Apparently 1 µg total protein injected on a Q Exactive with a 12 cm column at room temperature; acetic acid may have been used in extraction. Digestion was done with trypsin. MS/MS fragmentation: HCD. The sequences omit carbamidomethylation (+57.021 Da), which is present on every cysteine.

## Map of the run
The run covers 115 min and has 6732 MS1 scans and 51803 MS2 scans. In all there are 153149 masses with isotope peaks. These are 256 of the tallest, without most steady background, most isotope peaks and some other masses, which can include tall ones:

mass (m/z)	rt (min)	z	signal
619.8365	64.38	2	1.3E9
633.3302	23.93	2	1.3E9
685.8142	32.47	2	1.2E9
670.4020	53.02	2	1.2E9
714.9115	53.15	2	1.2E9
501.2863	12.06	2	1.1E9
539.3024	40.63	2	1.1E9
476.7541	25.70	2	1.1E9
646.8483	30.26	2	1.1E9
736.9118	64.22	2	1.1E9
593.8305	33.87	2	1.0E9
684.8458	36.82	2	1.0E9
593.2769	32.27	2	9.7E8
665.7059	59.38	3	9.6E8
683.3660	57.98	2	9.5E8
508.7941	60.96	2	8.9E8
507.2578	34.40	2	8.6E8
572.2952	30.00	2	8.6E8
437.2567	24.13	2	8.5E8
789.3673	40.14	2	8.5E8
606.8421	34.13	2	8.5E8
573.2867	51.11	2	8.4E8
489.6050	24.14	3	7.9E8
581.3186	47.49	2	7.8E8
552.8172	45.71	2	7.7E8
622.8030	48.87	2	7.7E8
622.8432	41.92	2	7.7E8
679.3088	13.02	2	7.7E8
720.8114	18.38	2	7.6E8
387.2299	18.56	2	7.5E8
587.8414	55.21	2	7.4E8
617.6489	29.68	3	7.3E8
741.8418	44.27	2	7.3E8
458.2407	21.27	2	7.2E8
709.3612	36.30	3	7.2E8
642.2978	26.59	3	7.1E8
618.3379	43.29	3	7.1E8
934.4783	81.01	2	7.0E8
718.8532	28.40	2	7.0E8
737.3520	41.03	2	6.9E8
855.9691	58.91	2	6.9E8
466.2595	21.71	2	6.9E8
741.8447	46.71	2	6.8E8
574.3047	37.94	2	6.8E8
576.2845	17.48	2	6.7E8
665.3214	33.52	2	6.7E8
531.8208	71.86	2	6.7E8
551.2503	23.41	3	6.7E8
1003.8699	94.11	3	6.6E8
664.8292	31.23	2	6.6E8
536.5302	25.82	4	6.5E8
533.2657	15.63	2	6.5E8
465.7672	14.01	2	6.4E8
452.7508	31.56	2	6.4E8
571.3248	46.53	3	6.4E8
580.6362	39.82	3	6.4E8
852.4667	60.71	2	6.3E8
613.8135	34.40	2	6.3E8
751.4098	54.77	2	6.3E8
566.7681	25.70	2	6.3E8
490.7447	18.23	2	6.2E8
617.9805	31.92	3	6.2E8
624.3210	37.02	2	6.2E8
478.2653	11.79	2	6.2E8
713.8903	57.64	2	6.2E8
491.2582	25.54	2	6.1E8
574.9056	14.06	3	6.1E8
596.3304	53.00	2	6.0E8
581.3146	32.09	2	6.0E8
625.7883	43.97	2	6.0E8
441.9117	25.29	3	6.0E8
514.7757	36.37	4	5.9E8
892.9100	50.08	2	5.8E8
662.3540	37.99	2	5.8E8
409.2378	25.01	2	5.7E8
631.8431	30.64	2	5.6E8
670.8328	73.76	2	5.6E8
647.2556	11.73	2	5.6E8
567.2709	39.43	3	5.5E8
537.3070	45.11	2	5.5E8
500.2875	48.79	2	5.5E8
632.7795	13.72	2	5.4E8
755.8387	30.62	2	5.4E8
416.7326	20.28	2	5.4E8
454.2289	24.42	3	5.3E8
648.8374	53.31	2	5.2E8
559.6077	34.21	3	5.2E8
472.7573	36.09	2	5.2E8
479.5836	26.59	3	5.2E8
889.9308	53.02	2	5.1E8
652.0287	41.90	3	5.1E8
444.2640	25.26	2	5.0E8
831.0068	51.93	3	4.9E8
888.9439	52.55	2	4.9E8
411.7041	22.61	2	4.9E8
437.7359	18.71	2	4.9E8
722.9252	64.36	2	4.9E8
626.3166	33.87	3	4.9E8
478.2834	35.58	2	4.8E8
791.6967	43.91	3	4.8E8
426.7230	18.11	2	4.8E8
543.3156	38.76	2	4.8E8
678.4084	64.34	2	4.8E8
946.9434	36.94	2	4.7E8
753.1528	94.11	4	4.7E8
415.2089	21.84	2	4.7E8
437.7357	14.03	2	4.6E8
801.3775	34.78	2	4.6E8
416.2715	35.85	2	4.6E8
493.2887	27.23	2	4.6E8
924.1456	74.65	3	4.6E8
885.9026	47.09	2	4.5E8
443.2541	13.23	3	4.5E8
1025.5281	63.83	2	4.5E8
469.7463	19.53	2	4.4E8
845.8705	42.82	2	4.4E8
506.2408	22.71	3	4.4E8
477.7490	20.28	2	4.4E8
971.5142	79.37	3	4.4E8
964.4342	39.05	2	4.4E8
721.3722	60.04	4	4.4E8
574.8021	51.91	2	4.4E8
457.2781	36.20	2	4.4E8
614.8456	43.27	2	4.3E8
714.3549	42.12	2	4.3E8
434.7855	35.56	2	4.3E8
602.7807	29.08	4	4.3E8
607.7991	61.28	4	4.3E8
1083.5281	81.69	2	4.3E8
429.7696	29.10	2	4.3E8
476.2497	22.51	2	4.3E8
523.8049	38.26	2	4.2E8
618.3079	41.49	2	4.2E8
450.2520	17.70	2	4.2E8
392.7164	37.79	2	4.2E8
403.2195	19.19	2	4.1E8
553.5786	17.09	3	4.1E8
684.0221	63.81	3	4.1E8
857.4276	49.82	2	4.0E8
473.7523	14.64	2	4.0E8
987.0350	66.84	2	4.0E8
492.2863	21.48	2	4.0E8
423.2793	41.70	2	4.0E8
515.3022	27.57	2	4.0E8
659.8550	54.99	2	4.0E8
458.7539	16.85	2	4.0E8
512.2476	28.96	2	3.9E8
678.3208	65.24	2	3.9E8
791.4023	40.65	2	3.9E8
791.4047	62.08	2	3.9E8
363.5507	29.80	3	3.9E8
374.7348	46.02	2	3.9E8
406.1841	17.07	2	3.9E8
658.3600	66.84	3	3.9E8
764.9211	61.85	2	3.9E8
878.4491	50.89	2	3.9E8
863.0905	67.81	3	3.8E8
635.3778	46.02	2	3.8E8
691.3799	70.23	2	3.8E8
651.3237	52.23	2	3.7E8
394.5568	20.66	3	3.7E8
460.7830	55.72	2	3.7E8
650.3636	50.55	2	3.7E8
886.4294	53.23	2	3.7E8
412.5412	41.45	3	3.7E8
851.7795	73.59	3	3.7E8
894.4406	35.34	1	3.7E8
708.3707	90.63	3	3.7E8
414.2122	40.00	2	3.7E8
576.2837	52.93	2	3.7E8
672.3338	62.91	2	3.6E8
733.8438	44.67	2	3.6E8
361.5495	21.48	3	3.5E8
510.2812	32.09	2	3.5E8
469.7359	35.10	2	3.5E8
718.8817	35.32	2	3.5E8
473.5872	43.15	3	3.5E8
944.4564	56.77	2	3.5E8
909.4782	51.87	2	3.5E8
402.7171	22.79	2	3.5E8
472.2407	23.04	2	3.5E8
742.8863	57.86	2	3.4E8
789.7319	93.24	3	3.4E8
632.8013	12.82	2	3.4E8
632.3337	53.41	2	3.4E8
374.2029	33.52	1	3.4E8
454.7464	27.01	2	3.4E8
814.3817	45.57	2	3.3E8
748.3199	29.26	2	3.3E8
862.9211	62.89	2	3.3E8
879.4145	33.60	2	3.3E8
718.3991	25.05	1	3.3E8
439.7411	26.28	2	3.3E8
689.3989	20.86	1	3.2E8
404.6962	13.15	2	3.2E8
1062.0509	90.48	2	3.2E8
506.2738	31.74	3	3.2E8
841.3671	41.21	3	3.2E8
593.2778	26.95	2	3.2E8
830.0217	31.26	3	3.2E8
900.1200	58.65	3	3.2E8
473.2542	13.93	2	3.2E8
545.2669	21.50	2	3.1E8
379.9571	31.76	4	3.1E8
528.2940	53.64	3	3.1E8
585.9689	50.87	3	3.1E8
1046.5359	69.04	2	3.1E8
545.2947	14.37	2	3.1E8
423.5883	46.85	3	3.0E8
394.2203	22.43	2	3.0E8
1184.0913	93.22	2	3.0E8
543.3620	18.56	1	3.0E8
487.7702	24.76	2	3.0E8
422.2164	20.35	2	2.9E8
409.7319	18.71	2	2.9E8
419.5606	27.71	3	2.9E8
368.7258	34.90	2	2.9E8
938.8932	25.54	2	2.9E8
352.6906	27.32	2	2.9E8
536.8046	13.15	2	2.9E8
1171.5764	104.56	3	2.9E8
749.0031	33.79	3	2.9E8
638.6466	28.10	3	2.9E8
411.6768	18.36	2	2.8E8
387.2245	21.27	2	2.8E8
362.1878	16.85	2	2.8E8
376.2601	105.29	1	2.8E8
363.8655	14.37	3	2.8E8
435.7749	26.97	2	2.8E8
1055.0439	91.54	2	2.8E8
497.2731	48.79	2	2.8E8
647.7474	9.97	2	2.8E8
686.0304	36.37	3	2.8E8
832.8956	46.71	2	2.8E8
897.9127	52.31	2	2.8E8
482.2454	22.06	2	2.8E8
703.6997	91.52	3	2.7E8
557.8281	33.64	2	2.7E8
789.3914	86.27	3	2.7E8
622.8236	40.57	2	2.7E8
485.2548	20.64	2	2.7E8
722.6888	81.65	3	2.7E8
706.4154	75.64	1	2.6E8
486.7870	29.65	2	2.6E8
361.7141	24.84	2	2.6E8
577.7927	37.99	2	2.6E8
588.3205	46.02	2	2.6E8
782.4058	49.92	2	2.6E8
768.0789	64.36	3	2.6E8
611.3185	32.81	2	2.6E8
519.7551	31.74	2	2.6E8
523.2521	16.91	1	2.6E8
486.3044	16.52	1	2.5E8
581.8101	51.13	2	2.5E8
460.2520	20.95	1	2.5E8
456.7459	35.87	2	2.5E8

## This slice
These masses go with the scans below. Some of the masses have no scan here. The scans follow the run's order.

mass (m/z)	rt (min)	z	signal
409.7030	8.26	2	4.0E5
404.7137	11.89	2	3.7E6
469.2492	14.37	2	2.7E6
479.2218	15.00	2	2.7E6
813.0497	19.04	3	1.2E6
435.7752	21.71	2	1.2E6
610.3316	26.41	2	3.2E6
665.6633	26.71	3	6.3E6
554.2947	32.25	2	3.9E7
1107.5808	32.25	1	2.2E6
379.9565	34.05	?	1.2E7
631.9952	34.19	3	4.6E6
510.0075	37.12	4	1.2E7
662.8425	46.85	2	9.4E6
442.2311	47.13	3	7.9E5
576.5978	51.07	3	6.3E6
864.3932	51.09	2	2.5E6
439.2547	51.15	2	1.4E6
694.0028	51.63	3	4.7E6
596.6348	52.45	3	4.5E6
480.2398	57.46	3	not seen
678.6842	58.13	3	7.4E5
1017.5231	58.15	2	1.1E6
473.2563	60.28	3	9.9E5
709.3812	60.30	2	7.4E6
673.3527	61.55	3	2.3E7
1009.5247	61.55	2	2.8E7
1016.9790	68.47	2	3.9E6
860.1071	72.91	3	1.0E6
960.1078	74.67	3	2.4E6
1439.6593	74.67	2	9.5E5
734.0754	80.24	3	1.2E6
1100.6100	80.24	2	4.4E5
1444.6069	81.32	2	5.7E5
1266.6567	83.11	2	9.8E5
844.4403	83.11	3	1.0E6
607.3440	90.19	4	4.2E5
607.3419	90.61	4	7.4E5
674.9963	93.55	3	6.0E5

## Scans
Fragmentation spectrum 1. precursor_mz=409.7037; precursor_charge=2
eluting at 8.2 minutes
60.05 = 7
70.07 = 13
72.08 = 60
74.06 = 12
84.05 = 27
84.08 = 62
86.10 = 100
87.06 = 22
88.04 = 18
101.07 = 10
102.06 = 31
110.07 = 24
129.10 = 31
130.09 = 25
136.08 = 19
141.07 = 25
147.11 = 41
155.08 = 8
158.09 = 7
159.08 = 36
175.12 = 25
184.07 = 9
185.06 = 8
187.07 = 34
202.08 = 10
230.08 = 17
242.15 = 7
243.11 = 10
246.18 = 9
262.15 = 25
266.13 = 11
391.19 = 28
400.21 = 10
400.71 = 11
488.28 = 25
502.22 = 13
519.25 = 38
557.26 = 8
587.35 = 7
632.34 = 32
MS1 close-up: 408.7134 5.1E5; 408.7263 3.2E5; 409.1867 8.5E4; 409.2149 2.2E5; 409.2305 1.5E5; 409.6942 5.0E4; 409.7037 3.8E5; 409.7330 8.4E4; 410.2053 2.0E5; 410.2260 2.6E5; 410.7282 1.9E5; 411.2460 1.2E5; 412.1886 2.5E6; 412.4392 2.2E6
Peak assignments:
175.12,y1
262.15,y2
391.19,y3
519.25,y4
632.34,y5
187.07,b2
557.26,b5
158.09,y1-NH3
502.22,y4-NH3
159.08,a2
60.05,imm(S)
84.05,imm(E-H2O)
86.10,imm(L/I)
101.07,imm(Q)
102.06,imm(E)
Leading candidate: GELQESR (very strong)

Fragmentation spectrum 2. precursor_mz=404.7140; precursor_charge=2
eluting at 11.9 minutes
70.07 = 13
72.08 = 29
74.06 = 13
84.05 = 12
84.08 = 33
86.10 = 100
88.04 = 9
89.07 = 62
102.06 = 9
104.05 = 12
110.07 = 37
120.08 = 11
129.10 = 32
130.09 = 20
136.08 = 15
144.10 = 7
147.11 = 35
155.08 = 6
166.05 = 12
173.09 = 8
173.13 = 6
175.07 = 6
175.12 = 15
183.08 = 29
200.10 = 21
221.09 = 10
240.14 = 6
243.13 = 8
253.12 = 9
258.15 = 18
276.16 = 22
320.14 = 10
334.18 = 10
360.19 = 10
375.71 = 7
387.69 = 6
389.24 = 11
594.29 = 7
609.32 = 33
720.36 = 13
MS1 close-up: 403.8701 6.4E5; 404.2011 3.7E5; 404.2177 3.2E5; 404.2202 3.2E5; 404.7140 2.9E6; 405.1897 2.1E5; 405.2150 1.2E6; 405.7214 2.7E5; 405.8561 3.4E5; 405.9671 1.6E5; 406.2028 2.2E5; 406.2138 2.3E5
Peak assignments:
147.11,y1
276.16,y2
389.24,y3
609.32,y5
200.10,b2
129.10,y1-H2O
130.09,y1-NH3
258.15,y2-H2O
720.36,y6-NH3
360.19,y6-H2O++
183.08,b2-NH3
221.09,internal GY
243.13,internal LE
334.18,internal GYL
84.05,imm(E-H2O)
84.08,imm(K-NH3)
86.10,imm(L/I)
102.06,imm(E)
136.08,imm(Y)
Leading candidate: AQGYLEK (very strong)

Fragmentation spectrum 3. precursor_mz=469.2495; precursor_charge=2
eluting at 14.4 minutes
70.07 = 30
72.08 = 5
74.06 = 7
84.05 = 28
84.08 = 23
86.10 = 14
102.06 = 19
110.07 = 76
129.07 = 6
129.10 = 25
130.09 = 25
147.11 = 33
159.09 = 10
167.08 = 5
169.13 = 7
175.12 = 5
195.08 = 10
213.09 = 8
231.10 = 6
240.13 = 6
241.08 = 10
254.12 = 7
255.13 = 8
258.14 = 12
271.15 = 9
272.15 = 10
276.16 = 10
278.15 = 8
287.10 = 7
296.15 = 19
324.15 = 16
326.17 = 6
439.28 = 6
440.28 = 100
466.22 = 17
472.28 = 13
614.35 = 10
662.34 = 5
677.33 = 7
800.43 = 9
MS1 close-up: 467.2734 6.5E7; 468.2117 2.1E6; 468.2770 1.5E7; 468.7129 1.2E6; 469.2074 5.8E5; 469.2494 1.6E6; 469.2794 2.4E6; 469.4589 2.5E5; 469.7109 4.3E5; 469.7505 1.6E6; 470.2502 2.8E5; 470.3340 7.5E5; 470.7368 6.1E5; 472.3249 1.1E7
Peak assignments:
147.11,y1
276.16,y2
472.28,y4
614.35,y6
800.43,y7
324.15,b2
466.22,b4
662.34,b6
129.10,y1-H2O
130.09,y1-NH3
258.14,y2-H2O
296.15,a2
240.13,internal AAP
326.17,internal PVE
70.07,imm(P)
72.08,imm(V)
84.05,imm(E-H2O)
84.08,imm(K-NH3)
102.06,imm(E)
110.07,imm(H)
159.09,imm(W)
Leading candidate: HWAAPVEK (very strong)

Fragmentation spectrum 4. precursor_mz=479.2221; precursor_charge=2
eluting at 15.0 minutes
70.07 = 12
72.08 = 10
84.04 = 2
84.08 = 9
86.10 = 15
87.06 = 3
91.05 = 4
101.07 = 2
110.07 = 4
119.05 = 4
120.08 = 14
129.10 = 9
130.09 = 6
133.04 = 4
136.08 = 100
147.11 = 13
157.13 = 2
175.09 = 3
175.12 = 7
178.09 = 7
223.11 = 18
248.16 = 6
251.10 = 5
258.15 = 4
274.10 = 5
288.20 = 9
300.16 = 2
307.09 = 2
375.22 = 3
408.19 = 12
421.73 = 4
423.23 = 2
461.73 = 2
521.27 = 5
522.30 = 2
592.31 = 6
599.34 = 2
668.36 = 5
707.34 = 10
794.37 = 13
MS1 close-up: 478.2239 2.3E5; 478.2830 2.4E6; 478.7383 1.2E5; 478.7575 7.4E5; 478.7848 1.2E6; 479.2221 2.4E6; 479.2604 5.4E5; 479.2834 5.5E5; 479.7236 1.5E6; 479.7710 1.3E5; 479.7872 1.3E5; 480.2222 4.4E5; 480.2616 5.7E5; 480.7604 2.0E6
Peak assignments:
147.11,y1
248.16,y2
408.19,y3
521.27,y4
592.31,y5
707.34,y6
794.37,y7
251.10,b2
129.10,y1-H2O
130.09,y1-NH3
223.11,a2
274.10,internal SDA
300.16,internal DAL
84.08,imm(K-NH3)
86.10,imm(L/I)
133.04,imm(C(cam))
136.08,imm(Y)
Leading candidate: YSDALCTK (very strong)

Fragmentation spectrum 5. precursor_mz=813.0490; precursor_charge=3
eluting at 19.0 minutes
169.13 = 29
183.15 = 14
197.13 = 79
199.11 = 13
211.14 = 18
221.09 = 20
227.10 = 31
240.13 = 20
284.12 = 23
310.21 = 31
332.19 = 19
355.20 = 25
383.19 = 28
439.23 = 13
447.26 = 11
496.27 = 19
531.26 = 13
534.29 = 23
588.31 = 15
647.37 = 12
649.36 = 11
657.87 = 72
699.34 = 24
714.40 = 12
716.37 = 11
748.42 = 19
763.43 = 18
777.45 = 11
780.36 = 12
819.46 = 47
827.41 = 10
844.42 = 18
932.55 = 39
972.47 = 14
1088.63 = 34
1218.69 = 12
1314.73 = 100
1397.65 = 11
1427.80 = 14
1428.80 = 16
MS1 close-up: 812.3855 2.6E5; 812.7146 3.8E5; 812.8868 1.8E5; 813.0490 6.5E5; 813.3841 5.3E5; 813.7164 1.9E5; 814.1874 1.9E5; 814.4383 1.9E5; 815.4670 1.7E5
Peak assignments:
332.19,y3
588.31,y5
716.37,y6
844.42,y7
972.47,y8
221.09,b2
531.26,b6
699.34,y6-NH3
827.41,y7-NH3
Leading candidate: YGAPAAAQQNYSQNQQQQQGQK selected as M+1 (moderate); or YGAPAAAQQN[+0.9840]YSQNQQQQQGQK (very weak)
Deamidation and a 13C precursor both add about 1 Da.

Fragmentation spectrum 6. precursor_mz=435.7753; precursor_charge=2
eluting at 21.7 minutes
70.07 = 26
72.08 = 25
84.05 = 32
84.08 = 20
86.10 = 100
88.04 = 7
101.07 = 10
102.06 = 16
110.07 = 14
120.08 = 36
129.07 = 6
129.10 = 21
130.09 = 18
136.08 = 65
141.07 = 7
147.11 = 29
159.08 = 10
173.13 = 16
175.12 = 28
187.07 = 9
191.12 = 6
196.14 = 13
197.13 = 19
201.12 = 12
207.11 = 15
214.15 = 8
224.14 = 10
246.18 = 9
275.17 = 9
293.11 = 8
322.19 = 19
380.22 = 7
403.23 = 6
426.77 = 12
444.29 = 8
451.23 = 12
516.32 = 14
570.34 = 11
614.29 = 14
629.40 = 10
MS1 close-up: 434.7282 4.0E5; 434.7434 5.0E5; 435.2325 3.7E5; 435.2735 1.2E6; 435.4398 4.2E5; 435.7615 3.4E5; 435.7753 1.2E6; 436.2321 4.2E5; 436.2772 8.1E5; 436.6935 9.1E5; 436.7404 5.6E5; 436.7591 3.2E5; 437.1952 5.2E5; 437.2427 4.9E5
Peak assignments:
147.11,y1
275.17,y3
403.23,y4
516.32,y5
629.40,y6
129.10,y1-H2O
130.09,y1-NH3
201.12,y2-NH3
224.14,b2-H2O
101.07,a1
214.15,a2
426.77,p-H2O++
84.05,imm(Q-NH3)
84.08,imm(K-NH3)
86.10,imm(L/I)
Leading candidate: QLILQGAK (very strong)

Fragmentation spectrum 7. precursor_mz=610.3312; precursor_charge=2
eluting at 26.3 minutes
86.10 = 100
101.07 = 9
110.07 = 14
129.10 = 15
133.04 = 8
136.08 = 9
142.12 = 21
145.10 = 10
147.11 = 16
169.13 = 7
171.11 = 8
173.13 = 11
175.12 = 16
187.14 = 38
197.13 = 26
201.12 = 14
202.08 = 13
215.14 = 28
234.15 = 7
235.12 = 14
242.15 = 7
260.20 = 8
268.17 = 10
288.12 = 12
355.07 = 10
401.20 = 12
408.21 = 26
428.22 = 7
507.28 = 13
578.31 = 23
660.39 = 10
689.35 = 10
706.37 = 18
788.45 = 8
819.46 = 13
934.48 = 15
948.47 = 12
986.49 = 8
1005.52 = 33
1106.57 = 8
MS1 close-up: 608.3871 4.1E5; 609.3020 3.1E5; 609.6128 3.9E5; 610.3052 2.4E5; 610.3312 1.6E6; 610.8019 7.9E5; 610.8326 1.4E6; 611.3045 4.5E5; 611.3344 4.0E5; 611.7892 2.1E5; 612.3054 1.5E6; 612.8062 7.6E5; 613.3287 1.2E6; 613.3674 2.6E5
Peak assignments:
147.11,y1
234.15,y2
408.21,y4
507.28,y5
578.31,y6
706.37,y7
819.46,y8
934.48,y9
1005.52,y10
1106.57,y11
215.14,b2
401.20,b4
129.10,y1-H2O
689.35,y7-NH3
197.13,b2-H2O
268.17,b3-H2O
187.14,a2
171.11,internal AV
242.15,internal IQ
288.12,internal TAD
428.22,internal ADIQ
86.10,imm(L/I)
101.07,imm(Q)
Leading candidate: LTADIQAVSSSK (very strong)

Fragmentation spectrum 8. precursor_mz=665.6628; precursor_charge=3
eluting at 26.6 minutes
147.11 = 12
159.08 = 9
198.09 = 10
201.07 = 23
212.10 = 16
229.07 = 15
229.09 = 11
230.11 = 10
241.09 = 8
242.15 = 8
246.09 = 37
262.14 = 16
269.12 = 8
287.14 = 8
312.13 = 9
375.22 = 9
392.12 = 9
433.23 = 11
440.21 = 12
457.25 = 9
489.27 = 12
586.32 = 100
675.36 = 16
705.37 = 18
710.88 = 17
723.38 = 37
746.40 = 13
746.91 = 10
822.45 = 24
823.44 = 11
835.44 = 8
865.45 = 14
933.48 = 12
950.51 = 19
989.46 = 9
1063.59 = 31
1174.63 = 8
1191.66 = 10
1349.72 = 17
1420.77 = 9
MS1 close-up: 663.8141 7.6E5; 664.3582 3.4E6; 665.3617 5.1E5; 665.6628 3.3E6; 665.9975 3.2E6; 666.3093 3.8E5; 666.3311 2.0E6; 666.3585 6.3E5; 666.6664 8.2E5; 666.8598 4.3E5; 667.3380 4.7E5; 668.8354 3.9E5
Peak assignments:
147.11,y1
262.14,y2
375.22,y3
489.27,y4
586.32,y5
723.38,y6
822.45,y7
950.51,y8
1063.59,y9
1191.66,y10
1349.72,y12
675.36,y12++
710.88,y13++
746.40,y14++
246.09,b2
705.37,y6-H2O
933.48,y8-NH3
1174.63,y10-NH3
229.07,b2-NH3
159.08,internal SA
212.10,internal PN
229.09,internal NN
230.11,internal TQ
242.15,internal QL
269.12,internal GTQ-H2O
287.14,internal GTQ
440.21,internal PNLD
Leading candidate: MNNGSAAGTQLQVHPNLDK (very strong)

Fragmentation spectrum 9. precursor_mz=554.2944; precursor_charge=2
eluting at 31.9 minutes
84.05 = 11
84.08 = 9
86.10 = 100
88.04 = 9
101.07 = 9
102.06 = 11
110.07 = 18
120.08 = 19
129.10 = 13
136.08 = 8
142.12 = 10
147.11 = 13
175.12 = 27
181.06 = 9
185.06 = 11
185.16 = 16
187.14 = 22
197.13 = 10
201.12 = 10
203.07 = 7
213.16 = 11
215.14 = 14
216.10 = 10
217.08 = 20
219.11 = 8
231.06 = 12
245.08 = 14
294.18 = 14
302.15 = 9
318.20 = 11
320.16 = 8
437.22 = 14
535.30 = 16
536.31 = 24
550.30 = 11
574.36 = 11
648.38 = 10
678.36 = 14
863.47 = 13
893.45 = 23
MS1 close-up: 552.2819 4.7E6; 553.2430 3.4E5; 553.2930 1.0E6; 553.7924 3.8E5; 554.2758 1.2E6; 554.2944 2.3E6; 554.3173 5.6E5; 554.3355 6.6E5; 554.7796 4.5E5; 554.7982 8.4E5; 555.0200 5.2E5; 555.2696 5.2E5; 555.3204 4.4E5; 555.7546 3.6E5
Peak assignments:
175.12,y1
437.22,y3
550.30,y4
678.36,y5
893.45,y7
215.14,b2
197.13,b2-H2O
187.14,a2
216.10,internal SQ
84.05,imm(Q-NH3)
86.10,imm(L/I)
88.04,imm(D)
101.07,imm(Q)
120.08,imm(F)
Leading candidate: LTSQQIFDR (very strong)

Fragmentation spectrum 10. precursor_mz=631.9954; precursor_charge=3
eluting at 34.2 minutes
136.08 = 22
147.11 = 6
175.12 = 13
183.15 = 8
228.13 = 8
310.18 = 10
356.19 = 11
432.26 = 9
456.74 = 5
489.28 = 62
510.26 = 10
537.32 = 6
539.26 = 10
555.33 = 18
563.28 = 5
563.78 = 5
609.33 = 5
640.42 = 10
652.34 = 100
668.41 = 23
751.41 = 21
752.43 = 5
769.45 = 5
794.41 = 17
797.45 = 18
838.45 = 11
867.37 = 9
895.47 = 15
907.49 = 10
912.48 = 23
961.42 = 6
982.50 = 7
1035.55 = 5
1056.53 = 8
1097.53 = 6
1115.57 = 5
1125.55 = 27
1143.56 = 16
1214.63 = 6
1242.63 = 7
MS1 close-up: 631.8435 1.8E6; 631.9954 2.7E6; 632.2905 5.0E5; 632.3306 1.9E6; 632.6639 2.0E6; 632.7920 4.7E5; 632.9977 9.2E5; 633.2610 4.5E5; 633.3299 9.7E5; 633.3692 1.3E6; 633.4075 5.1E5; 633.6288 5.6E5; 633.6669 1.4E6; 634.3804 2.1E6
Peak assignments:
175.12,y1
432.26,y4
489.28,y5
652.34,y6
751.41,y7
838.45,y8
895.47,y9
982.50,y10
1097.53,y11
555.33,b5
668.41,b6
797.45,b7
912.48,b8
456.74,b8++
1056.53,b10
1143.56,b11
1242.63,b12
537.32,b5-H2O
1125.55,b11-H2O
563.28,b11-H2O++
640.42,a6
769.45,a7
1115.57,a11
1214.63,a12
136.08,imm(Y)
563.78,b11-H2O++ iso1
Leading candidate: RPISTIEDSGSVYGGSIR (very strong)
Probably co-isolated: LNQINAVAEYK [z=2] - y1 147.11, b2 228.13, y2 310.18, b3 356.19, y4 510.26, y5 609.33, y7 794.41, y8 907.49, y9 1035.55

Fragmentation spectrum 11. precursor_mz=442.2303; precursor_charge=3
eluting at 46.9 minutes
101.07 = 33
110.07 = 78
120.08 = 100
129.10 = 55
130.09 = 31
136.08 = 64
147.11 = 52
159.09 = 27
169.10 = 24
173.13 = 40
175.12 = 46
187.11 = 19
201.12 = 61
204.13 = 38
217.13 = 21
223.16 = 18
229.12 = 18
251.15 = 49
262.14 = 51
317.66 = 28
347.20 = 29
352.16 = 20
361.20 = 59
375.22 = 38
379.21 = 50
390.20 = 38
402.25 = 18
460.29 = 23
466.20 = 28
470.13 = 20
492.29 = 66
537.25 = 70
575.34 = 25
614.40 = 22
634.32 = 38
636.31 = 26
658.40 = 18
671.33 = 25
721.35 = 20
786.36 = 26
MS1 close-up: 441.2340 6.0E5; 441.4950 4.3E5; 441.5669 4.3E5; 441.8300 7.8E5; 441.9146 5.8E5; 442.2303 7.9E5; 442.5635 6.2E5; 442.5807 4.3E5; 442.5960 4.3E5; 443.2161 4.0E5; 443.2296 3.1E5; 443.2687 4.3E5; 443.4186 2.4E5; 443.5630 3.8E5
Peak assignments:
175.12,y1
347.20,y3
460.29,y4
634.32,y11++
136.08,imm(Y)
Leading candidate: GSIDIDYTLATR (strong)
Probably co-isolated: HLQLLSPFGEGK [z=3] - y1 147.11, y2 204.13, b2 251.15, b3 379.21, y4 390.20, b4 492.29, y7 721.35

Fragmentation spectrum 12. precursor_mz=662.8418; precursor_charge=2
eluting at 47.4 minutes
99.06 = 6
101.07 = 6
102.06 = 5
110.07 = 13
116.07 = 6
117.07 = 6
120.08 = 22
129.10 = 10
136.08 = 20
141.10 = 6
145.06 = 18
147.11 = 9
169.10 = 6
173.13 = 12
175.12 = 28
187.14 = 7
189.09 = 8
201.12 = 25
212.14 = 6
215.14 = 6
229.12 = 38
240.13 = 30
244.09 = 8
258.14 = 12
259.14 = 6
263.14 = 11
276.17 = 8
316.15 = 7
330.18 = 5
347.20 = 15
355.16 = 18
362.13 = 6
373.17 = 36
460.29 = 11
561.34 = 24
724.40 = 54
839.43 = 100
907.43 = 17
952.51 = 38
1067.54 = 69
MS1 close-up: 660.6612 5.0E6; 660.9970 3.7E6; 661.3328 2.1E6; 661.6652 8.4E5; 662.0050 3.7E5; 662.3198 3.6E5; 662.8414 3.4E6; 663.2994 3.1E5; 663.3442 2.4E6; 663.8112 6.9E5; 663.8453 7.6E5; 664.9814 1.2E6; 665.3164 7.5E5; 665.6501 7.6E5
The same neutral mass as scan 11, at another charge. Shared peaks include scan 11's y1, y3 and y4.
Peak assignments:
175.12,y1
276.17,y2
347.20,y3
460.29,y4
561.34,y5
724.40,y6
839.43,y7
952.51,y8
1067.54,y9
145.06,b2
258.14,b3
373.17,b4
259.14,y2-NH3
330.18,y3-NH3
240.13,b3-H2O
355.16,b4-H2O
117.07,a2
173.13,internal SI-CO
187.14,internal TL-CO
201.12,internal SI
215.14,internal TL
229.12,internal ID
316.15,internal SID
136.08,imm(Y)
Leading candidate: GSIDIDYTLATR (very strong)

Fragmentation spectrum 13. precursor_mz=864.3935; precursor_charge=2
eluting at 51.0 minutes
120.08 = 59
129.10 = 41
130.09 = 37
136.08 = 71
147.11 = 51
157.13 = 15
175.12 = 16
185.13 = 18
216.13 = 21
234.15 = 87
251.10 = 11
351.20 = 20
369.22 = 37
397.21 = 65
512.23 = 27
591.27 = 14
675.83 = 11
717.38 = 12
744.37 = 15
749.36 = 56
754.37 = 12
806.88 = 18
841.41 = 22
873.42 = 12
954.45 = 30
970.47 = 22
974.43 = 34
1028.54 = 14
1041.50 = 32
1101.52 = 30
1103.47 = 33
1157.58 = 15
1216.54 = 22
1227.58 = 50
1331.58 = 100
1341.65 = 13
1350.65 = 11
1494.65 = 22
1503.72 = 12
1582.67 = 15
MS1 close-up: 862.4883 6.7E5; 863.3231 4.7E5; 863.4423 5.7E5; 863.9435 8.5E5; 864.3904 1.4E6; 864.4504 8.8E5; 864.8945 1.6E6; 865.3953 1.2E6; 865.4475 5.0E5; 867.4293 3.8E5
Peak assignments:
147.11,y1
234.15,y2
397.21,y3
512.23,y4
754.37,y6
1350.65,y11
675.83,y11++
749.36,y12++
806.88,y13++
974.43,b8
1103.47,b9
1216.54,b10
1331.58,b11
1494.65,b12
129.10,y1-H2O
130.09,y1-NH3
216.13,y2-H2O
251.10,internal YS
120.08,imm(F)
136.08,imm(Y)
Leading candidate: DDFPDRLDELDYSK (very strong)

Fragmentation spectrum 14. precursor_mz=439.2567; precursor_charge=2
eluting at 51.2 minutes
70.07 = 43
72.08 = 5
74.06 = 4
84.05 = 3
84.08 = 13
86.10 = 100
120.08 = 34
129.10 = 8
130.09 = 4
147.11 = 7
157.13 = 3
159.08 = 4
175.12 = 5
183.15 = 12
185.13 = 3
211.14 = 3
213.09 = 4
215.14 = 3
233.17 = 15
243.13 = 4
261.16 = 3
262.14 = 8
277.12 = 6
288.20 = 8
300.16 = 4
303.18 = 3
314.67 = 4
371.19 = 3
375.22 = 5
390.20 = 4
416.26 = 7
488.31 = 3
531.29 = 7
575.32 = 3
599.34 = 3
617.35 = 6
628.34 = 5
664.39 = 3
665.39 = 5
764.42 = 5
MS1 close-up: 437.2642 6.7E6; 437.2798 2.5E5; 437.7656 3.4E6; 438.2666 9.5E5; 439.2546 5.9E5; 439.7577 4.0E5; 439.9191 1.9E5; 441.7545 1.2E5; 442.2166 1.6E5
Peak assignments:
147.11,y1
262.14,y2
375.22,y3
488.31,y4
617.35,y5
764.42,y6
261.16,b2
390.20,b3
129.10,y1-H2O
130.09,y1-NH3
599.34,y5-H2O
233.17,a2
215.14,internal EL-CO
243.13,internal EL
277.12,internal FE
84.05,imm(E-H2O)
84.08,imm(K-NH3)
86.10,imm(L/I)
120.08,imm(F)
Leading candidate: LFELLDK (very strong)

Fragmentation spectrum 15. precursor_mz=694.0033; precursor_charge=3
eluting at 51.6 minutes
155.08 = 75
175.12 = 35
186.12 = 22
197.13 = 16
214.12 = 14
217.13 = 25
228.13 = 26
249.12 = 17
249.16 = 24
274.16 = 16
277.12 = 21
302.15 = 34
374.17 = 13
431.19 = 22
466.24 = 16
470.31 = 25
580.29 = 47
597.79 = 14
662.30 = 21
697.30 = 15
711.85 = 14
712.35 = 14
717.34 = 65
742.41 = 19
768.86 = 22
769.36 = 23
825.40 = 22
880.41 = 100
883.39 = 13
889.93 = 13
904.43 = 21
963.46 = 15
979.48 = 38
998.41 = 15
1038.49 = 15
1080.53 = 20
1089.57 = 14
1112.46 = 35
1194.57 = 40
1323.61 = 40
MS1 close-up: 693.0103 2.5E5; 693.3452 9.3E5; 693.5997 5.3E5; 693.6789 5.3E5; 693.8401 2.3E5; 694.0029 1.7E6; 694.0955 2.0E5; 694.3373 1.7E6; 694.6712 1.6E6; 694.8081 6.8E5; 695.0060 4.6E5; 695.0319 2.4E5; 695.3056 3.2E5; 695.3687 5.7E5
Peak assignments:
175.12,y1
466.24,y3
580.29,y4
717.34,y5
880.41,y6
979.48,y7
1080.53,y8
1194.57,y9
597.79,y9++
1323.61,y10
662.30,y10++
711.85,y11++
768.86,y12++
825.40,y13++
889.93,y14++
963.46,y15++
155.08,b2
302.15,b3
431.19,b4
274.16,a3
186.12,internal NV-CO
214.12,internal NV
228.13,internal LN
249.12,internal FE-CO
277.12,internal FE
374.17,internal PFE
712.35,y11++ iso1
769.36,y12++ iso1
Leading candidate: GPFELNVENTVYHNYQR (very strong)

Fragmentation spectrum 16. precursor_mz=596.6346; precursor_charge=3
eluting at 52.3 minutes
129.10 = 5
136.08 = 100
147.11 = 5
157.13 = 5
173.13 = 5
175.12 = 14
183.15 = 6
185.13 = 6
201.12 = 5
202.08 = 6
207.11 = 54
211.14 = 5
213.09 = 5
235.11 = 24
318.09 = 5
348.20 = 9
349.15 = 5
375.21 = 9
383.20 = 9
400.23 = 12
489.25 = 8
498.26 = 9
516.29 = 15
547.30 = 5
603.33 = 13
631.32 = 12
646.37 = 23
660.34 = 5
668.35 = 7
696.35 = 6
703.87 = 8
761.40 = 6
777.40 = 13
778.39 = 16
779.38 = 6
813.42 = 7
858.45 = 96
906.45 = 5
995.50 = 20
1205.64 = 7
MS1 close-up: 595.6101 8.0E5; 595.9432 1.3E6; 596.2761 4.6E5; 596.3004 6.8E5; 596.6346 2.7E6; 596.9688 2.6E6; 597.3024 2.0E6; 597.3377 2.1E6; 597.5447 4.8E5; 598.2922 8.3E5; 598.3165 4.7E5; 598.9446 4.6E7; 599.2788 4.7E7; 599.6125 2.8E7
Peak assignments:
175.12,y1
400.23,y4
547.30,y5
646.37,y6
761.40,y7
858.45,y8
995.50,y9
498.26,y9++
1205.64,y11
603.33,y11++
660.34,y12++
703.87,y13++
777.40,y14++
235.11,b2
383.20,y4-NH3
489.25,y9-H2O++
207.11,a2
183.15,internal PL-CO
202.08,internal SN
211.14,internal PL
213.09,internal PD
348.20,internal PLH
349.15,internal FSN
136.08,imm(Y)
Leading candidate: YAFSNPLHPDVFPGAR (very strong)
Probably co-isolated: FDSDDVTVQFDGVNAR [z=3] - y5 516.29, y6 631.32, y7 778.39, y8 906.45

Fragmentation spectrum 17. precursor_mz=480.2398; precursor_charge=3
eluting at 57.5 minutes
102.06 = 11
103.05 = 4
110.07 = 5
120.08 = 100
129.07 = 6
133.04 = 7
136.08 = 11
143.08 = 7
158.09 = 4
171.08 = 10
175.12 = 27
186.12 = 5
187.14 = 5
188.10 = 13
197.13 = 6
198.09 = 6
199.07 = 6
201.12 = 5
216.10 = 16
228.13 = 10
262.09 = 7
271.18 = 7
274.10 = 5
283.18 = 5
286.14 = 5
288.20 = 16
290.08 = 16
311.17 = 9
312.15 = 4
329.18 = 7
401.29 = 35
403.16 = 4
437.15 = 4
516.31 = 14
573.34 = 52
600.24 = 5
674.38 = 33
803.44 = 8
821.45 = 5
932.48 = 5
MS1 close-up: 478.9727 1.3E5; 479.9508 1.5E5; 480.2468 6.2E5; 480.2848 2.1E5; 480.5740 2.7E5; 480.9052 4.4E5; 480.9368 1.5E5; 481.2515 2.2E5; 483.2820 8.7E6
Peak assignments:
175.12,y1
288.20,y2
401.29,y3
516.31,y4
573.34,y5
674.38,y6
821.45,y7
216.10,b2
329.18,b3
158.09,y1-NH3
271.18,y2-NH3
803.44,y7-H2O
932.48,y8-H2O
198.09,b2-H2O
199.07,b2-NH3
311.17,b3-H2O
312.15,b3-NH3
600.24,b5-H2O
188.10,a2
262.09,internal CE-CO
274.10,internal TGD
286.14,internal GDI
290.08,internal CE
403.16,internal ICE
437.15,internal CEF
102.06,imm(E)
120.08,imm(F)
133.04,imm(C(cam))
Leading candidate: NTICEFTGDILR (very strong)

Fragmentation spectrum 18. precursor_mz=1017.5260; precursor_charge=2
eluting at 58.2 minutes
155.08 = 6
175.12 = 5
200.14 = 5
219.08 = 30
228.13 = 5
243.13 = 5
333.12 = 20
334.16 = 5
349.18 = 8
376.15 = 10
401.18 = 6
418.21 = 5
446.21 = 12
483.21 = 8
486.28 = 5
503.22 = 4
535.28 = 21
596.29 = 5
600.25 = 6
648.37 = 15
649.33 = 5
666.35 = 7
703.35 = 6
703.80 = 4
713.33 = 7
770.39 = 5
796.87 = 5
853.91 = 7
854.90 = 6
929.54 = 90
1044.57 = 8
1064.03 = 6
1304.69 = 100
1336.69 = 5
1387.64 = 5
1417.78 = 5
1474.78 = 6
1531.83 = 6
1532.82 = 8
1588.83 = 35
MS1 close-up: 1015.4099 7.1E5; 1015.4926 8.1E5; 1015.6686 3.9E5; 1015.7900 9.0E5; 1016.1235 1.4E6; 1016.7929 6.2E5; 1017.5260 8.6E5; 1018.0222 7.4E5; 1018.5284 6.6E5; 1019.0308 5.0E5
Peak assignments:
175.12,y1
349.18,y3
535.28,y5
648.37,y6
929.54,y9
1044.57,y10
1304.69,y12
1417.78,y13
1474.78,y14
1531.83,y15
1588.83,y16
219.08,b2
333.12,b3
446.21,b4
155.08,b2-CH4SO
600.25,b7-NH3
666.35,b8-CH4SO
713.33,b8-NH3
418.21,a4
200.14,internal NI-CO
228.13,internal NI
376.15,internal PYD
1532.82,y15 iso1
Leading candidate: M[+15.9949]ANIGGGLPYDPAIISVSSR (very strong)

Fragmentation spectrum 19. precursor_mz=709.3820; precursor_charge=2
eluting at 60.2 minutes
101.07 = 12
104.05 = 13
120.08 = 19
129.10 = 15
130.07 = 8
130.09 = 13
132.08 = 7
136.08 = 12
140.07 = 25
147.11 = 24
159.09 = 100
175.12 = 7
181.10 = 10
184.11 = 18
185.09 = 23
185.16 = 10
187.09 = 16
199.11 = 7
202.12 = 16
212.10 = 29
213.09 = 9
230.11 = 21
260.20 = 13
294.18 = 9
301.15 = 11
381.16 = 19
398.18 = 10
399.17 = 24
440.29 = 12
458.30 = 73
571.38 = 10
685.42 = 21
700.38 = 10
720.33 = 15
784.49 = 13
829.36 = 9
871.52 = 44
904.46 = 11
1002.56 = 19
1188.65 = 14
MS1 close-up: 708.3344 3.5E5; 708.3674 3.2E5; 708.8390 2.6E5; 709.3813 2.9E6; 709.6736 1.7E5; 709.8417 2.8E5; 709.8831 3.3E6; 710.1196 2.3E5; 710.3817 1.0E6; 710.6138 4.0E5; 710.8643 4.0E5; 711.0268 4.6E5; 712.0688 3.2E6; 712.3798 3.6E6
Peak assignments:
147.11,y1
260.20,y2
458.30,y4
571.38,y5
685.42,y6
784.49,y7
871.52,y8
1002.56,y9
1188.65,y10
230.11,b2
129.10,y1-H2O
130.09,y1-NH3
440.29,y4-H2O
212.10,b2-H2O
213.09,b2-NH3
398.18,b3-H2O
399.17,b3-NH3
829.36,b7-H2O
101.07,a1
202.12,a2
700.38,p-H2O++
181.10,internal PT-H2O
199.11,internal PT
301.15,internal SVN
104.05,imm(M)
159.09,imm(W)
Leading candidate: QTWMSVNLPTIK (very strong)

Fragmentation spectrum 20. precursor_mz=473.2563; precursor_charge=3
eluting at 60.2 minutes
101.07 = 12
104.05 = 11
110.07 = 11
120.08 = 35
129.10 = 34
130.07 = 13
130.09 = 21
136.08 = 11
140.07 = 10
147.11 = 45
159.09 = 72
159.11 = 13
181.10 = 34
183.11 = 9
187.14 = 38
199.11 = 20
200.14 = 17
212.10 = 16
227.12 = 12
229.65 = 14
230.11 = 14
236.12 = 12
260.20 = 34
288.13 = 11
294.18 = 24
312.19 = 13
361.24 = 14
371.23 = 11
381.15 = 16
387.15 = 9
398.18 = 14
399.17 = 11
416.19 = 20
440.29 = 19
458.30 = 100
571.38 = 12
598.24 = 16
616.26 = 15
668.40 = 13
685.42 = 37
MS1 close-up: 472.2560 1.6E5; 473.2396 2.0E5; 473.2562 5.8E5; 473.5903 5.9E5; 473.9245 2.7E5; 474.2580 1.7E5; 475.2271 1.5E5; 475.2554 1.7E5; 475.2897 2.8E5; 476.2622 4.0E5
Same neutral mass as scan 19, at another charge and at about the same time. Shared peaks include scan 19's b2, y1, y2, y4, y5 and y6.
Peak assignments:
147.11,y1
260.20,y2
361.24,y3
458.30,y4
229.65,y4++
571.38,y5
685.42,y6
230.11,b2
416.19,b3
129.10,y1-H2O
130.09,y1-NH3
440.29,y4-H2O
668.40,y6-NH3
212.10,b2-H2O
398.18,b3-H2O
399.17,b3-NH3
616.26,b5-H2O
101.07,a1
181.10,internal PT-H2O
199.11,internal PT
288.13,internal TW
294.18,internal LPT-H2O
312.19,internal LPT
104.05,imm(M)
159.09,imm(W)
Leading candidate: QTWMSVNLPTIK (very strong)

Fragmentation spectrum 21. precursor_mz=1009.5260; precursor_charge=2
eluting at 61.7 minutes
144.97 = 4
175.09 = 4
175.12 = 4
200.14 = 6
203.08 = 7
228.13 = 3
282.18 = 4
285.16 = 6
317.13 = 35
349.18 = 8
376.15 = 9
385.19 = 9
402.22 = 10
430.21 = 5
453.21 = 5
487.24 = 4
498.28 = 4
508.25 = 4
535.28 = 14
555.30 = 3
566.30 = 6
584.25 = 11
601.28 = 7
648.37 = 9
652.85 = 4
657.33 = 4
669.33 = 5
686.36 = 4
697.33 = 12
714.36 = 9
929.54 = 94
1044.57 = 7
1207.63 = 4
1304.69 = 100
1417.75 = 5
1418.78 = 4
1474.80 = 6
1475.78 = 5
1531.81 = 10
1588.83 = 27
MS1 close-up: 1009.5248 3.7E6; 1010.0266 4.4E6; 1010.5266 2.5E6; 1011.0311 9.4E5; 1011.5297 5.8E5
Relative to scan 18, the neutral mass is about 16.00 Da lighter. Recurring here: that scan's y5, y6, y9, y10, y12, y14, y15 and y16. Moved by the same mass: that scan's b2 to 203.08, b3 to 317.13, b4 to 430.21.
Peak assignments:
175.12,y1
349.18,y3
535.28,y5
648.37,y6
929.54,y9
1044.57,y10
1207.63,y11
1304.69,y12
652.85,y12++
1474.80,y14
1531.81,y15
1588.83,y16
203.08,b2
317.13,b3
430.21,b4
487.24,b5
601.28,b7
714.36,b8
584.25,b7-NH3
697.33,b8-NH3
175.09,a2
402.22,a4
686.36,a8
200.14,internal NI-CO
228.13,internal NI
282.18,internal PAI
285.16,internal NIG
376.15,internal PYD
Leading candidate: MANIGGGLPYDPAIISVSSR (very strong)

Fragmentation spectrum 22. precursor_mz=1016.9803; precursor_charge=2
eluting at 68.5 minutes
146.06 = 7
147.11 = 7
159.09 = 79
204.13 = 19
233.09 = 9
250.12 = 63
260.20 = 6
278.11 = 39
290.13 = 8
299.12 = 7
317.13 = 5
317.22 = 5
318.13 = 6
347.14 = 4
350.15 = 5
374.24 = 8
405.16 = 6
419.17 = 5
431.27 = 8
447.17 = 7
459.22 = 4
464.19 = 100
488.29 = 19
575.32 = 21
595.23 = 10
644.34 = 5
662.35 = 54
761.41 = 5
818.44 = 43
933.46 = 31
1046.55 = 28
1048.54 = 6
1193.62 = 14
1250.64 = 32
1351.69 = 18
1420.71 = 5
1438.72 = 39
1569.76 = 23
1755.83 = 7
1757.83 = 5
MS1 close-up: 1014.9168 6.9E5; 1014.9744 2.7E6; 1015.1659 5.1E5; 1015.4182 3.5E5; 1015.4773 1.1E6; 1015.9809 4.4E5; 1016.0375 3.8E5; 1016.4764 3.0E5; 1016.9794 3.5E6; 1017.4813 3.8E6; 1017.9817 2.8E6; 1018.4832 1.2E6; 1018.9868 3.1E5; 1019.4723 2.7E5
Peak assignments:
147.11,y1
204.13,y2
317.22,y3
374.24,y4
488.29,y6
575.32,y7
662.35,y8
761.41,y9
818.44,y10
933.46,y11
1046.55,y12
1193.62,y13
1250.64,y14
1351.69,y15
1438.72,y16
1569.76,y17
1755.83,y18
278.11,b2
464.19,b3
595.23,b4
644.34,y8-H2O
1420.71,y16-H2O
447.17,b3-NH3
250.12,a2
290.13,internal WM-CO
318.13,internal WM
350.15,internal YW
405.16,internal WMS
159.09,imm(W)
Leading candidate: NYWMSTGFLDGVSSGGGIGK (very strong)

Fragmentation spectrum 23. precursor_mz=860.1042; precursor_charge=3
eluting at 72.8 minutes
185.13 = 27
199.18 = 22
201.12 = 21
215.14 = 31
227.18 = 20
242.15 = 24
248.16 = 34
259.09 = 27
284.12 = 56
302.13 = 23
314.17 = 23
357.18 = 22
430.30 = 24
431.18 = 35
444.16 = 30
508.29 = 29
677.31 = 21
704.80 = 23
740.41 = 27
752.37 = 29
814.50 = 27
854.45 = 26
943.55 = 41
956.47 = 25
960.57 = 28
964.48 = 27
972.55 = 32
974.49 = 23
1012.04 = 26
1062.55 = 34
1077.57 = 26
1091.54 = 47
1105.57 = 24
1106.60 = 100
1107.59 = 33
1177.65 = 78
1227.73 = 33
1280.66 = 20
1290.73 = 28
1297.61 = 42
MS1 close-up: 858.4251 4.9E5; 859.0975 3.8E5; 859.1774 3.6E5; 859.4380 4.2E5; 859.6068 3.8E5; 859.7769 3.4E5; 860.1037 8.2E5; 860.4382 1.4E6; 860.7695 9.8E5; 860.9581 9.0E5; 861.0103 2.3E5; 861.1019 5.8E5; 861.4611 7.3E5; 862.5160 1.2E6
Peak assignments:
248.16,y2
960.57,y10
1227.73,y13
740.41,y15++
284.12,b3
444.16,b4
704.80,b13++
943.55,y10-NH3
357.18,internal EGVA
Leading candidate: PGECLWEGVAHDGPIGGLTLSALTK (strong)

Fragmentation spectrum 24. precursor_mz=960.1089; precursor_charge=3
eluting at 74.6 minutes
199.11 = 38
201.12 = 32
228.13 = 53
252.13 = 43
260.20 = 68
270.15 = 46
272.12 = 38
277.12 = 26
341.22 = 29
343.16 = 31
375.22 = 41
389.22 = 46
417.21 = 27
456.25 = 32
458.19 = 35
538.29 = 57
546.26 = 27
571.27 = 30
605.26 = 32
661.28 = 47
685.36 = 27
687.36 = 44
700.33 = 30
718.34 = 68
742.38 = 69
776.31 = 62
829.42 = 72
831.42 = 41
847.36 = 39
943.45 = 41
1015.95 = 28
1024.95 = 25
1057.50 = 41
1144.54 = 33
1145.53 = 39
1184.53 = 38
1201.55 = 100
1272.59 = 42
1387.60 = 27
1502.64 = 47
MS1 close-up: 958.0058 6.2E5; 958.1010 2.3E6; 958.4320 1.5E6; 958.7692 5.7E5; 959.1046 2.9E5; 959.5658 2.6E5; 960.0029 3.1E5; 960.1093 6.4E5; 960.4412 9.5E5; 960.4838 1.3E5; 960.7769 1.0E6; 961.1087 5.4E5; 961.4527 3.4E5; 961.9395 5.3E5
Peak assignments:
260.20,y2
375.22,y3
538.29,y4
685.36,y5
742.38,y6
829.42,y7
943.45,y8
1057.50,y9
1144.54,y10
1201.55,y11
1272.59,y12
1387.60,y13
1502.64,y14
718.34,b7
831.42,b8
1184.53,y11-NH3
1015.95,y19-NH3++
700.33,b7-H2O
199.11,internal PT
228.13,internal GVA
252.13,internal PTA-H2O
270.15,internal PTA
272.12,internal DGV
277.12,internal FE
341.22,internal GVAL
343.16,internal DGVA
417.21,internal PTAF
546.26,internal PTAFE
661.28,internal PTAFED
1145.53,y10 iso1
Leading candidate: IFDDGVALPTAFEDDAGSNNSGFYDLK (very strong)

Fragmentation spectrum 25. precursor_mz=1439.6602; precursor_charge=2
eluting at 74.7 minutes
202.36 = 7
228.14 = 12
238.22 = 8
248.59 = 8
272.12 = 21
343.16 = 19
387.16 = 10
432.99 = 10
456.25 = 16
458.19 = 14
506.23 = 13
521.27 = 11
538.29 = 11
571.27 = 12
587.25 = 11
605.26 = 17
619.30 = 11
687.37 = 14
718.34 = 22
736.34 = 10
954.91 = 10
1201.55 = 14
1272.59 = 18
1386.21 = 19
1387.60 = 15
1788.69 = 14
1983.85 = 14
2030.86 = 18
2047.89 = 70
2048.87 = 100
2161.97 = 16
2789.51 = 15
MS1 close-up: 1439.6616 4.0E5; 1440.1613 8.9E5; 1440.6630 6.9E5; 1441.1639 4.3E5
Same neutral mass as scan 24, at another charge and at about the same time. The peaks in common include scan 24's b7, y4, y11, y12 and y13.
Peak assignments:
538.29,y4
1201.55,y11
1272.59,y12
1387.60,y13
2047.89,y19
718.34,b7
521.27,y4-NH3
2030.86,y19-NH3
228.14,internal GVA
272.12,internal DGV
343.16,internal DGVA
Leading candidate: IFDDGVALPTAFEDDAGSNNSGFYDLK (weak)

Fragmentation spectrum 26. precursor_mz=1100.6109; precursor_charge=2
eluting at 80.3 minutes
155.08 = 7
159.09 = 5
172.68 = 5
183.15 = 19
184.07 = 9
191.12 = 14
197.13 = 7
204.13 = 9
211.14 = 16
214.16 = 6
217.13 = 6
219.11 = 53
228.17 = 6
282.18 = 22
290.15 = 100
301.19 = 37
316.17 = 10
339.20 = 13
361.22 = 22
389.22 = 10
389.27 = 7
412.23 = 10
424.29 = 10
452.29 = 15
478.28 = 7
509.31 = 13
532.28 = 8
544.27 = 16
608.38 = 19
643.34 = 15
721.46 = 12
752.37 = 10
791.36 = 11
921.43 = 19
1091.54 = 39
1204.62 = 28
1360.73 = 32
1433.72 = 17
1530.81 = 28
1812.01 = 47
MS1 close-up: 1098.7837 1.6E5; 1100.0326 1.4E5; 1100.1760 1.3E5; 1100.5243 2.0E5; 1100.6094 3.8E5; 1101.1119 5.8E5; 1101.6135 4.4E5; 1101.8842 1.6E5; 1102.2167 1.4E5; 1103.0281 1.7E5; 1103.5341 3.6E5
Peak assignments:
204.13,y2
301.19,y3
544.27,y5
643.34,y6
921.43,y8
1091.54,y10
1204.62,y11
1360.73,y13
1530.81,y15
1812.01,y18
219.11,b2
290.15,b3
389.22,b4
412.23,y4-H2O
191.12,a2
361.22,a4
155.08,internal PG
183.15,internal PL-CO
197.13,internal VP
211.14,internal PL
282.18,internal PLA
339.20,internal AAVP
452.29,internal PLAGL
509.31,internal PLAGLG
Leading candidate: FAAVPLAGLGVIGIYDVNEPGK (very strong)

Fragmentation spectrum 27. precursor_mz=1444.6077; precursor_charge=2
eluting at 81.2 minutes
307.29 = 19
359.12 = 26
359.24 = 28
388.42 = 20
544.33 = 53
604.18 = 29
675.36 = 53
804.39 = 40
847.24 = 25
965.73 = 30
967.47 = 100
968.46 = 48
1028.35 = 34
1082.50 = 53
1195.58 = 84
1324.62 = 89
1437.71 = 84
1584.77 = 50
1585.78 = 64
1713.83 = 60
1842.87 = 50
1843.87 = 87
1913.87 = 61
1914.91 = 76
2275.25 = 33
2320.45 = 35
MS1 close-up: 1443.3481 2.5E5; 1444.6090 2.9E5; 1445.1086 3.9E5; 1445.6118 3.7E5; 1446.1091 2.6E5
Peak assignments:
359.24,y3
544.33,y5
675.36,y6
804.39,y7
967.47,y8
1082.50,y9
1195.58,y10
1324.62,y11
1437.71,y12
1584.77,y13
1713.83,y14
1842.87,y15
1913.87,y16
359.12,b3
1028.35,b9-H2O
1585.78,y13 iso1
1843.87,y15 iso1
Leading candidate: NEDEDDEQAEEFLELDYEMGQAIR (very strong)

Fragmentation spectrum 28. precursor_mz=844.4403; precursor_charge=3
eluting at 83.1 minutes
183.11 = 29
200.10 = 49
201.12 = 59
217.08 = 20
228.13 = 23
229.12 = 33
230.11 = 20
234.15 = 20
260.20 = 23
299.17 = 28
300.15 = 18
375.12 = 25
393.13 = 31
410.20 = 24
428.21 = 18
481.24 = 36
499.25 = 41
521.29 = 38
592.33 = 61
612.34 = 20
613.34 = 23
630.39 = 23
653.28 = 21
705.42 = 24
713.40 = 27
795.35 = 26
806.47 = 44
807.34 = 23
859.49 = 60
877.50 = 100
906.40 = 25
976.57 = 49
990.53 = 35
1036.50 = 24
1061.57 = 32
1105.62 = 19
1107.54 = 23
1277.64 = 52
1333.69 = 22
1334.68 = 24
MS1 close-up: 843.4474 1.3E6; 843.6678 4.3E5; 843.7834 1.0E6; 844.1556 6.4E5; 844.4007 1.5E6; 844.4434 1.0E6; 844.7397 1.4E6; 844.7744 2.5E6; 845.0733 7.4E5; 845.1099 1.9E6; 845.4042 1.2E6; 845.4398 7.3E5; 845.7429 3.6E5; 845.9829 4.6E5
Peak assignments:
234.15,y2
521.29,y5
592.33,y6
705.42,y7
806.47,y8
877.50,y9
976.57,y10
1105.62,y11
1333.69,y13
229.12,b2
300.15,b3
428.21,b4
499.25,b5
612.34,b6
859.49,y9-H2O
410.20,b4-H2O
481.24,b5-H2O
201.12,a2
200.10,internal AQ
228.13,internal LN
230.11,internal QT
299.17,internal VAQ
Leading candidate: EVAQAIDEQTLNNEVATIASSLSK (strong)

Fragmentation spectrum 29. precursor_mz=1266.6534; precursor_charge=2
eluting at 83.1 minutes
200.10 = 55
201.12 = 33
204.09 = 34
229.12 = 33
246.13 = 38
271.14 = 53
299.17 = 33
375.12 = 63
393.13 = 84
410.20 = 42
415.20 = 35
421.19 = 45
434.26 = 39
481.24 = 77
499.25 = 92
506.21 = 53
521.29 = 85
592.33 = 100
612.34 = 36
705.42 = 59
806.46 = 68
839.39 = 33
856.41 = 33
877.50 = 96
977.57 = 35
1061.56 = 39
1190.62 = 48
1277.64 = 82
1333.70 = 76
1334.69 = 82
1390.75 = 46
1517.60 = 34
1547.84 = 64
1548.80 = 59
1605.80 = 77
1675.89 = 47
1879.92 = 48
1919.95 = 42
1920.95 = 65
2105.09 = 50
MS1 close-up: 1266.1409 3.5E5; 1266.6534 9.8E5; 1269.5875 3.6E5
Peak assignments:
434.26,y4
521.29,y5
592.33,y6
705.42,y7
806.46,y8
877.50,y9
1333.70,y13
1547.84,y15
1675.89,y16
1919.95,y18
229.12,b2
499.25,b5
612.34,b6
856.41,b8
410.20,b4-H2O
481.24,b5-H2O
839.39,b8-NH3
201.12,a2
200.10,internal AQ
271.14,internal AQA
299.17,internal VAQ
1920.95,y18 iso1
Leading candidate: EVAQAIDEQTLNNEVATIASSLSK selected as M+1 (very strong)

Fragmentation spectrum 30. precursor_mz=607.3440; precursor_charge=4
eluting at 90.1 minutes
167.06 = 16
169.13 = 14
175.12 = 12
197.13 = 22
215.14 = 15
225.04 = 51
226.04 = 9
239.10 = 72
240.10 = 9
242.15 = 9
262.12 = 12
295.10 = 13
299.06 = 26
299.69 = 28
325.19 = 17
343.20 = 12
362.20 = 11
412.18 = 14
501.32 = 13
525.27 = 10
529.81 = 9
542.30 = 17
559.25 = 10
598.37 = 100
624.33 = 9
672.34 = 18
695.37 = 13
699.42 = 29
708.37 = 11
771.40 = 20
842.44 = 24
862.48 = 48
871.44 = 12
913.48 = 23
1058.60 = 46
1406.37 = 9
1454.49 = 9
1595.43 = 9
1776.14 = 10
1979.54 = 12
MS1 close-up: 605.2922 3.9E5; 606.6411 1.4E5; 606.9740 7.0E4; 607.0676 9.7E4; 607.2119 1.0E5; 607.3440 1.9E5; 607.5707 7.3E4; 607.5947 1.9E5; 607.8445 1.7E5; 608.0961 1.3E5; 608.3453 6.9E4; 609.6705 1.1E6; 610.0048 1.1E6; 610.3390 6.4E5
Peak assignments:
175.12,y1
501.32,y4
598.37,y5
299.69,y5++
699.42,y6
862.48,y7
1058.60,y9
529.81,y9++
559.25,b5
672.34,b6
771.40,b7
842.44,b8
913.48,b9
169.13,internal PV-CO
197.13,internal PV
215.14,internal LT
242.15,internal VAA
325.19,internal PLN
343.20,internal GALT
412.18,internal PNAE
525.27,internal PNAEL
624.33,internal PNAELV
Leading candidate: FPNAELVAALGALTPVYTPLNVR (very strong)

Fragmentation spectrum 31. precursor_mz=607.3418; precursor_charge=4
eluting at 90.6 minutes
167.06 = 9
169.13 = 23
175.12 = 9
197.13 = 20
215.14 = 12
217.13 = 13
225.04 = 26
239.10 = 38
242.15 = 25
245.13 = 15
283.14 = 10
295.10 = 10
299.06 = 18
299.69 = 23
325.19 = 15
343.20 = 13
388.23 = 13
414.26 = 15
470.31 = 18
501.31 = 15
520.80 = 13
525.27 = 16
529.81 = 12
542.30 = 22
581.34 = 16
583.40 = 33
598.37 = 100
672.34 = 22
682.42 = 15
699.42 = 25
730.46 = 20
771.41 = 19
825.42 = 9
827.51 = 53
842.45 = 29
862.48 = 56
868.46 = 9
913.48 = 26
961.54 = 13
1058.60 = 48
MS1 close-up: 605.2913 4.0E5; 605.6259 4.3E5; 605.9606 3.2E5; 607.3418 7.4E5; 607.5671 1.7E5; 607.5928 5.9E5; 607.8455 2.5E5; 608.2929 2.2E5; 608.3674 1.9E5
The same precursor as scan 30. Recurring here: scan 30's y1, y4, y5, y5++, y6, y7, y9 and y9++.
Peak assignments:
175.12,y1
388.23,y3
501.31,y4
598.37,y5
299.69,y5++
699.42,y6
862.48,y7
961.54,y8
1058.60,y9
529.81,y9++
245.13,b2
672.34,b6
771.41,b7
842.45,b8
913.48,b9
581.34,y5-NH3
520.80,y9-H2O++
825.42,b8-NH3
217.13,a2
169.13,internal PV-CO
197.13,internal PV
215.14,internal LT
242.15,internal VAA
283.14,internal PNA
325.19,internal PLN
343.20,internal GALT
525.27,internal PNAEL
Leading candidate: FPNAELVAALGALTPVYTPLNVR (very strong)

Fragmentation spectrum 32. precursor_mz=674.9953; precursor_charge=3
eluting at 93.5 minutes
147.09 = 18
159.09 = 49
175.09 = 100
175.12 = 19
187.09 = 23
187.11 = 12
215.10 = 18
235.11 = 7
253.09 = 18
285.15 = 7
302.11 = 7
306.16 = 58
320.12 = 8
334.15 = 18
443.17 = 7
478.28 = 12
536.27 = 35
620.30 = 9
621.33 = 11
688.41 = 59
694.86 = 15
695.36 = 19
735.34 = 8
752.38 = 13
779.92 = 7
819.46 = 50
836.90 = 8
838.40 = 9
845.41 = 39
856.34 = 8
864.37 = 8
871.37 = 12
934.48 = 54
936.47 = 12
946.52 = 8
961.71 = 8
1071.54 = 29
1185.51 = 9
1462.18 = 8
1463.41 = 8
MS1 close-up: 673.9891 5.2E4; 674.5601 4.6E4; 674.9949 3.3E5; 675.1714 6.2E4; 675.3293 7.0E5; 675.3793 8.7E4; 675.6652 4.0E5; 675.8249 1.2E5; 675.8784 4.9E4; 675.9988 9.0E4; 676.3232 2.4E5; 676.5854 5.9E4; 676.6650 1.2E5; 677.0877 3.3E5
Peak assignments:
175.12,y1
478.28,y4
688.41,y6
819.46,y7
934.48,y8
1071.54,y9
536.27,y9++
621.33,y11++
694.86,y12++
752.38,y13++
845.41,y14++
334.15,b2
836.90,y14-NH3++
306.16,a2
253.09,internal HD
302.11,internal WD
320.12,internal DFG
159.09,imm(W)
695.36,y12++ iso1
Leading candidate: FWWDFGLHDMPLGVFR (very strong)

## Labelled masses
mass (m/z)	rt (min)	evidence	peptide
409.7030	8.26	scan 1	GELQESR
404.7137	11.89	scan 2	AQGYLEK
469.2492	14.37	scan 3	HWAAPVEK
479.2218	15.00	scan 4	YSDALCTK
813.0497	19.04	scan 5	YGAPAAAQQNYSQNQQQQQGQK selected as M+1 (uncertain)
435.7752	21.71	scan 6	QLILQGAK
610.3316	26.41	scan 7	LTADIQAVSSSK
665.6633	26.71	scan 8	MNNGSAAGTQLQVHPNLDK
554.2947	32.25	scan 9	LTSQQIFDR
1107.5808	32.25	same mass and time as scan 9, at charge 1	LTSQQIFDR
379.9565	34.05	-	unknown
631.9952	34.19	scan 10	RPISTIEDSGSVYGGSIR
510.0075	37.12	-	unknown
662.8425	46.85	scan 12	GSIDIDYTLATR
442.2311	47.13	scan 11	GSIDIDYTLATR
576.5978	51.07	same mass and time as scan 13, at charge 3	DDFPDRLDELDYSK
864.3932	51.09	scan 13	DDFPDRLDELDYSK
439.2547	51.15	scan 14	LFELLDK
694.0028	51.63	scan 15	GPFELNVENTVYHNYQR
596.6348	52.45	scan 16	YAFSNPLHPDVFPGAR
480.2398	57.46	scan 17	NTICEFTGDILR
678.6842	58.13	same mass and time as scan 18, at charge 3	M[+15.9949]ANIGGGLPYDPAIISVSSR
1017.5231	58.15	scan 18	M[+15.9949]ANIGGGLPYDPAIISVSSR
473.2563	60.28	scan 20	QTWMSVNLPTIK
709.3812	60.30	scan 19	QTWMSVNLPTIK
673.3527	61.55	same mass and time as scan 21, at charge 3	MANIGGGLPYDPAIISVSSR
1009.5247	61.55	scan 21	MANIGGGLPYDPAIISVSSR
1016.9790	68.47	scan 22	NYWMSTGFLDGVSSGGGIGK
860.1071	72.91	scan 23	PGECLWEGVAHDGPIGGLTLSALTK
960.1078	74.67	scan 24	IFDDGVALPTAFEDDAGSNNSGFYDLK
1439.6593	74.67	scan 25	IFDDGVALPTAFEDDAGSNNSGFYDLK (uncertain)
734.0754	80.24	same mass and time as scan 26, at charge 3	FAAVPLAGLGVIGIYDVNEPGK
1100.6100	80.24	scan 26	FAAVPLAGLGVIGIYDVNEPGK
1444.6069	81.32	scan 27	NEDEDDEQAEEFLELDYEMGQAIR
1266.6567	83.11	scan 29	EVAQAIDEQTLNNEVATIASSLSK selected as M+1
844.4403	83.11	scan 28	EVAQAIDEQTLNNEVATIASSLSK
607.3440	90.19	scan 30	FPNAELVAALGALTPVYTPLNVR
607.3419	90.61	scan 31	FPNAELVAALGALTPVYTPLNVR
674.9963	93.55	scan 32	FWWDFGLHDMPLGVFR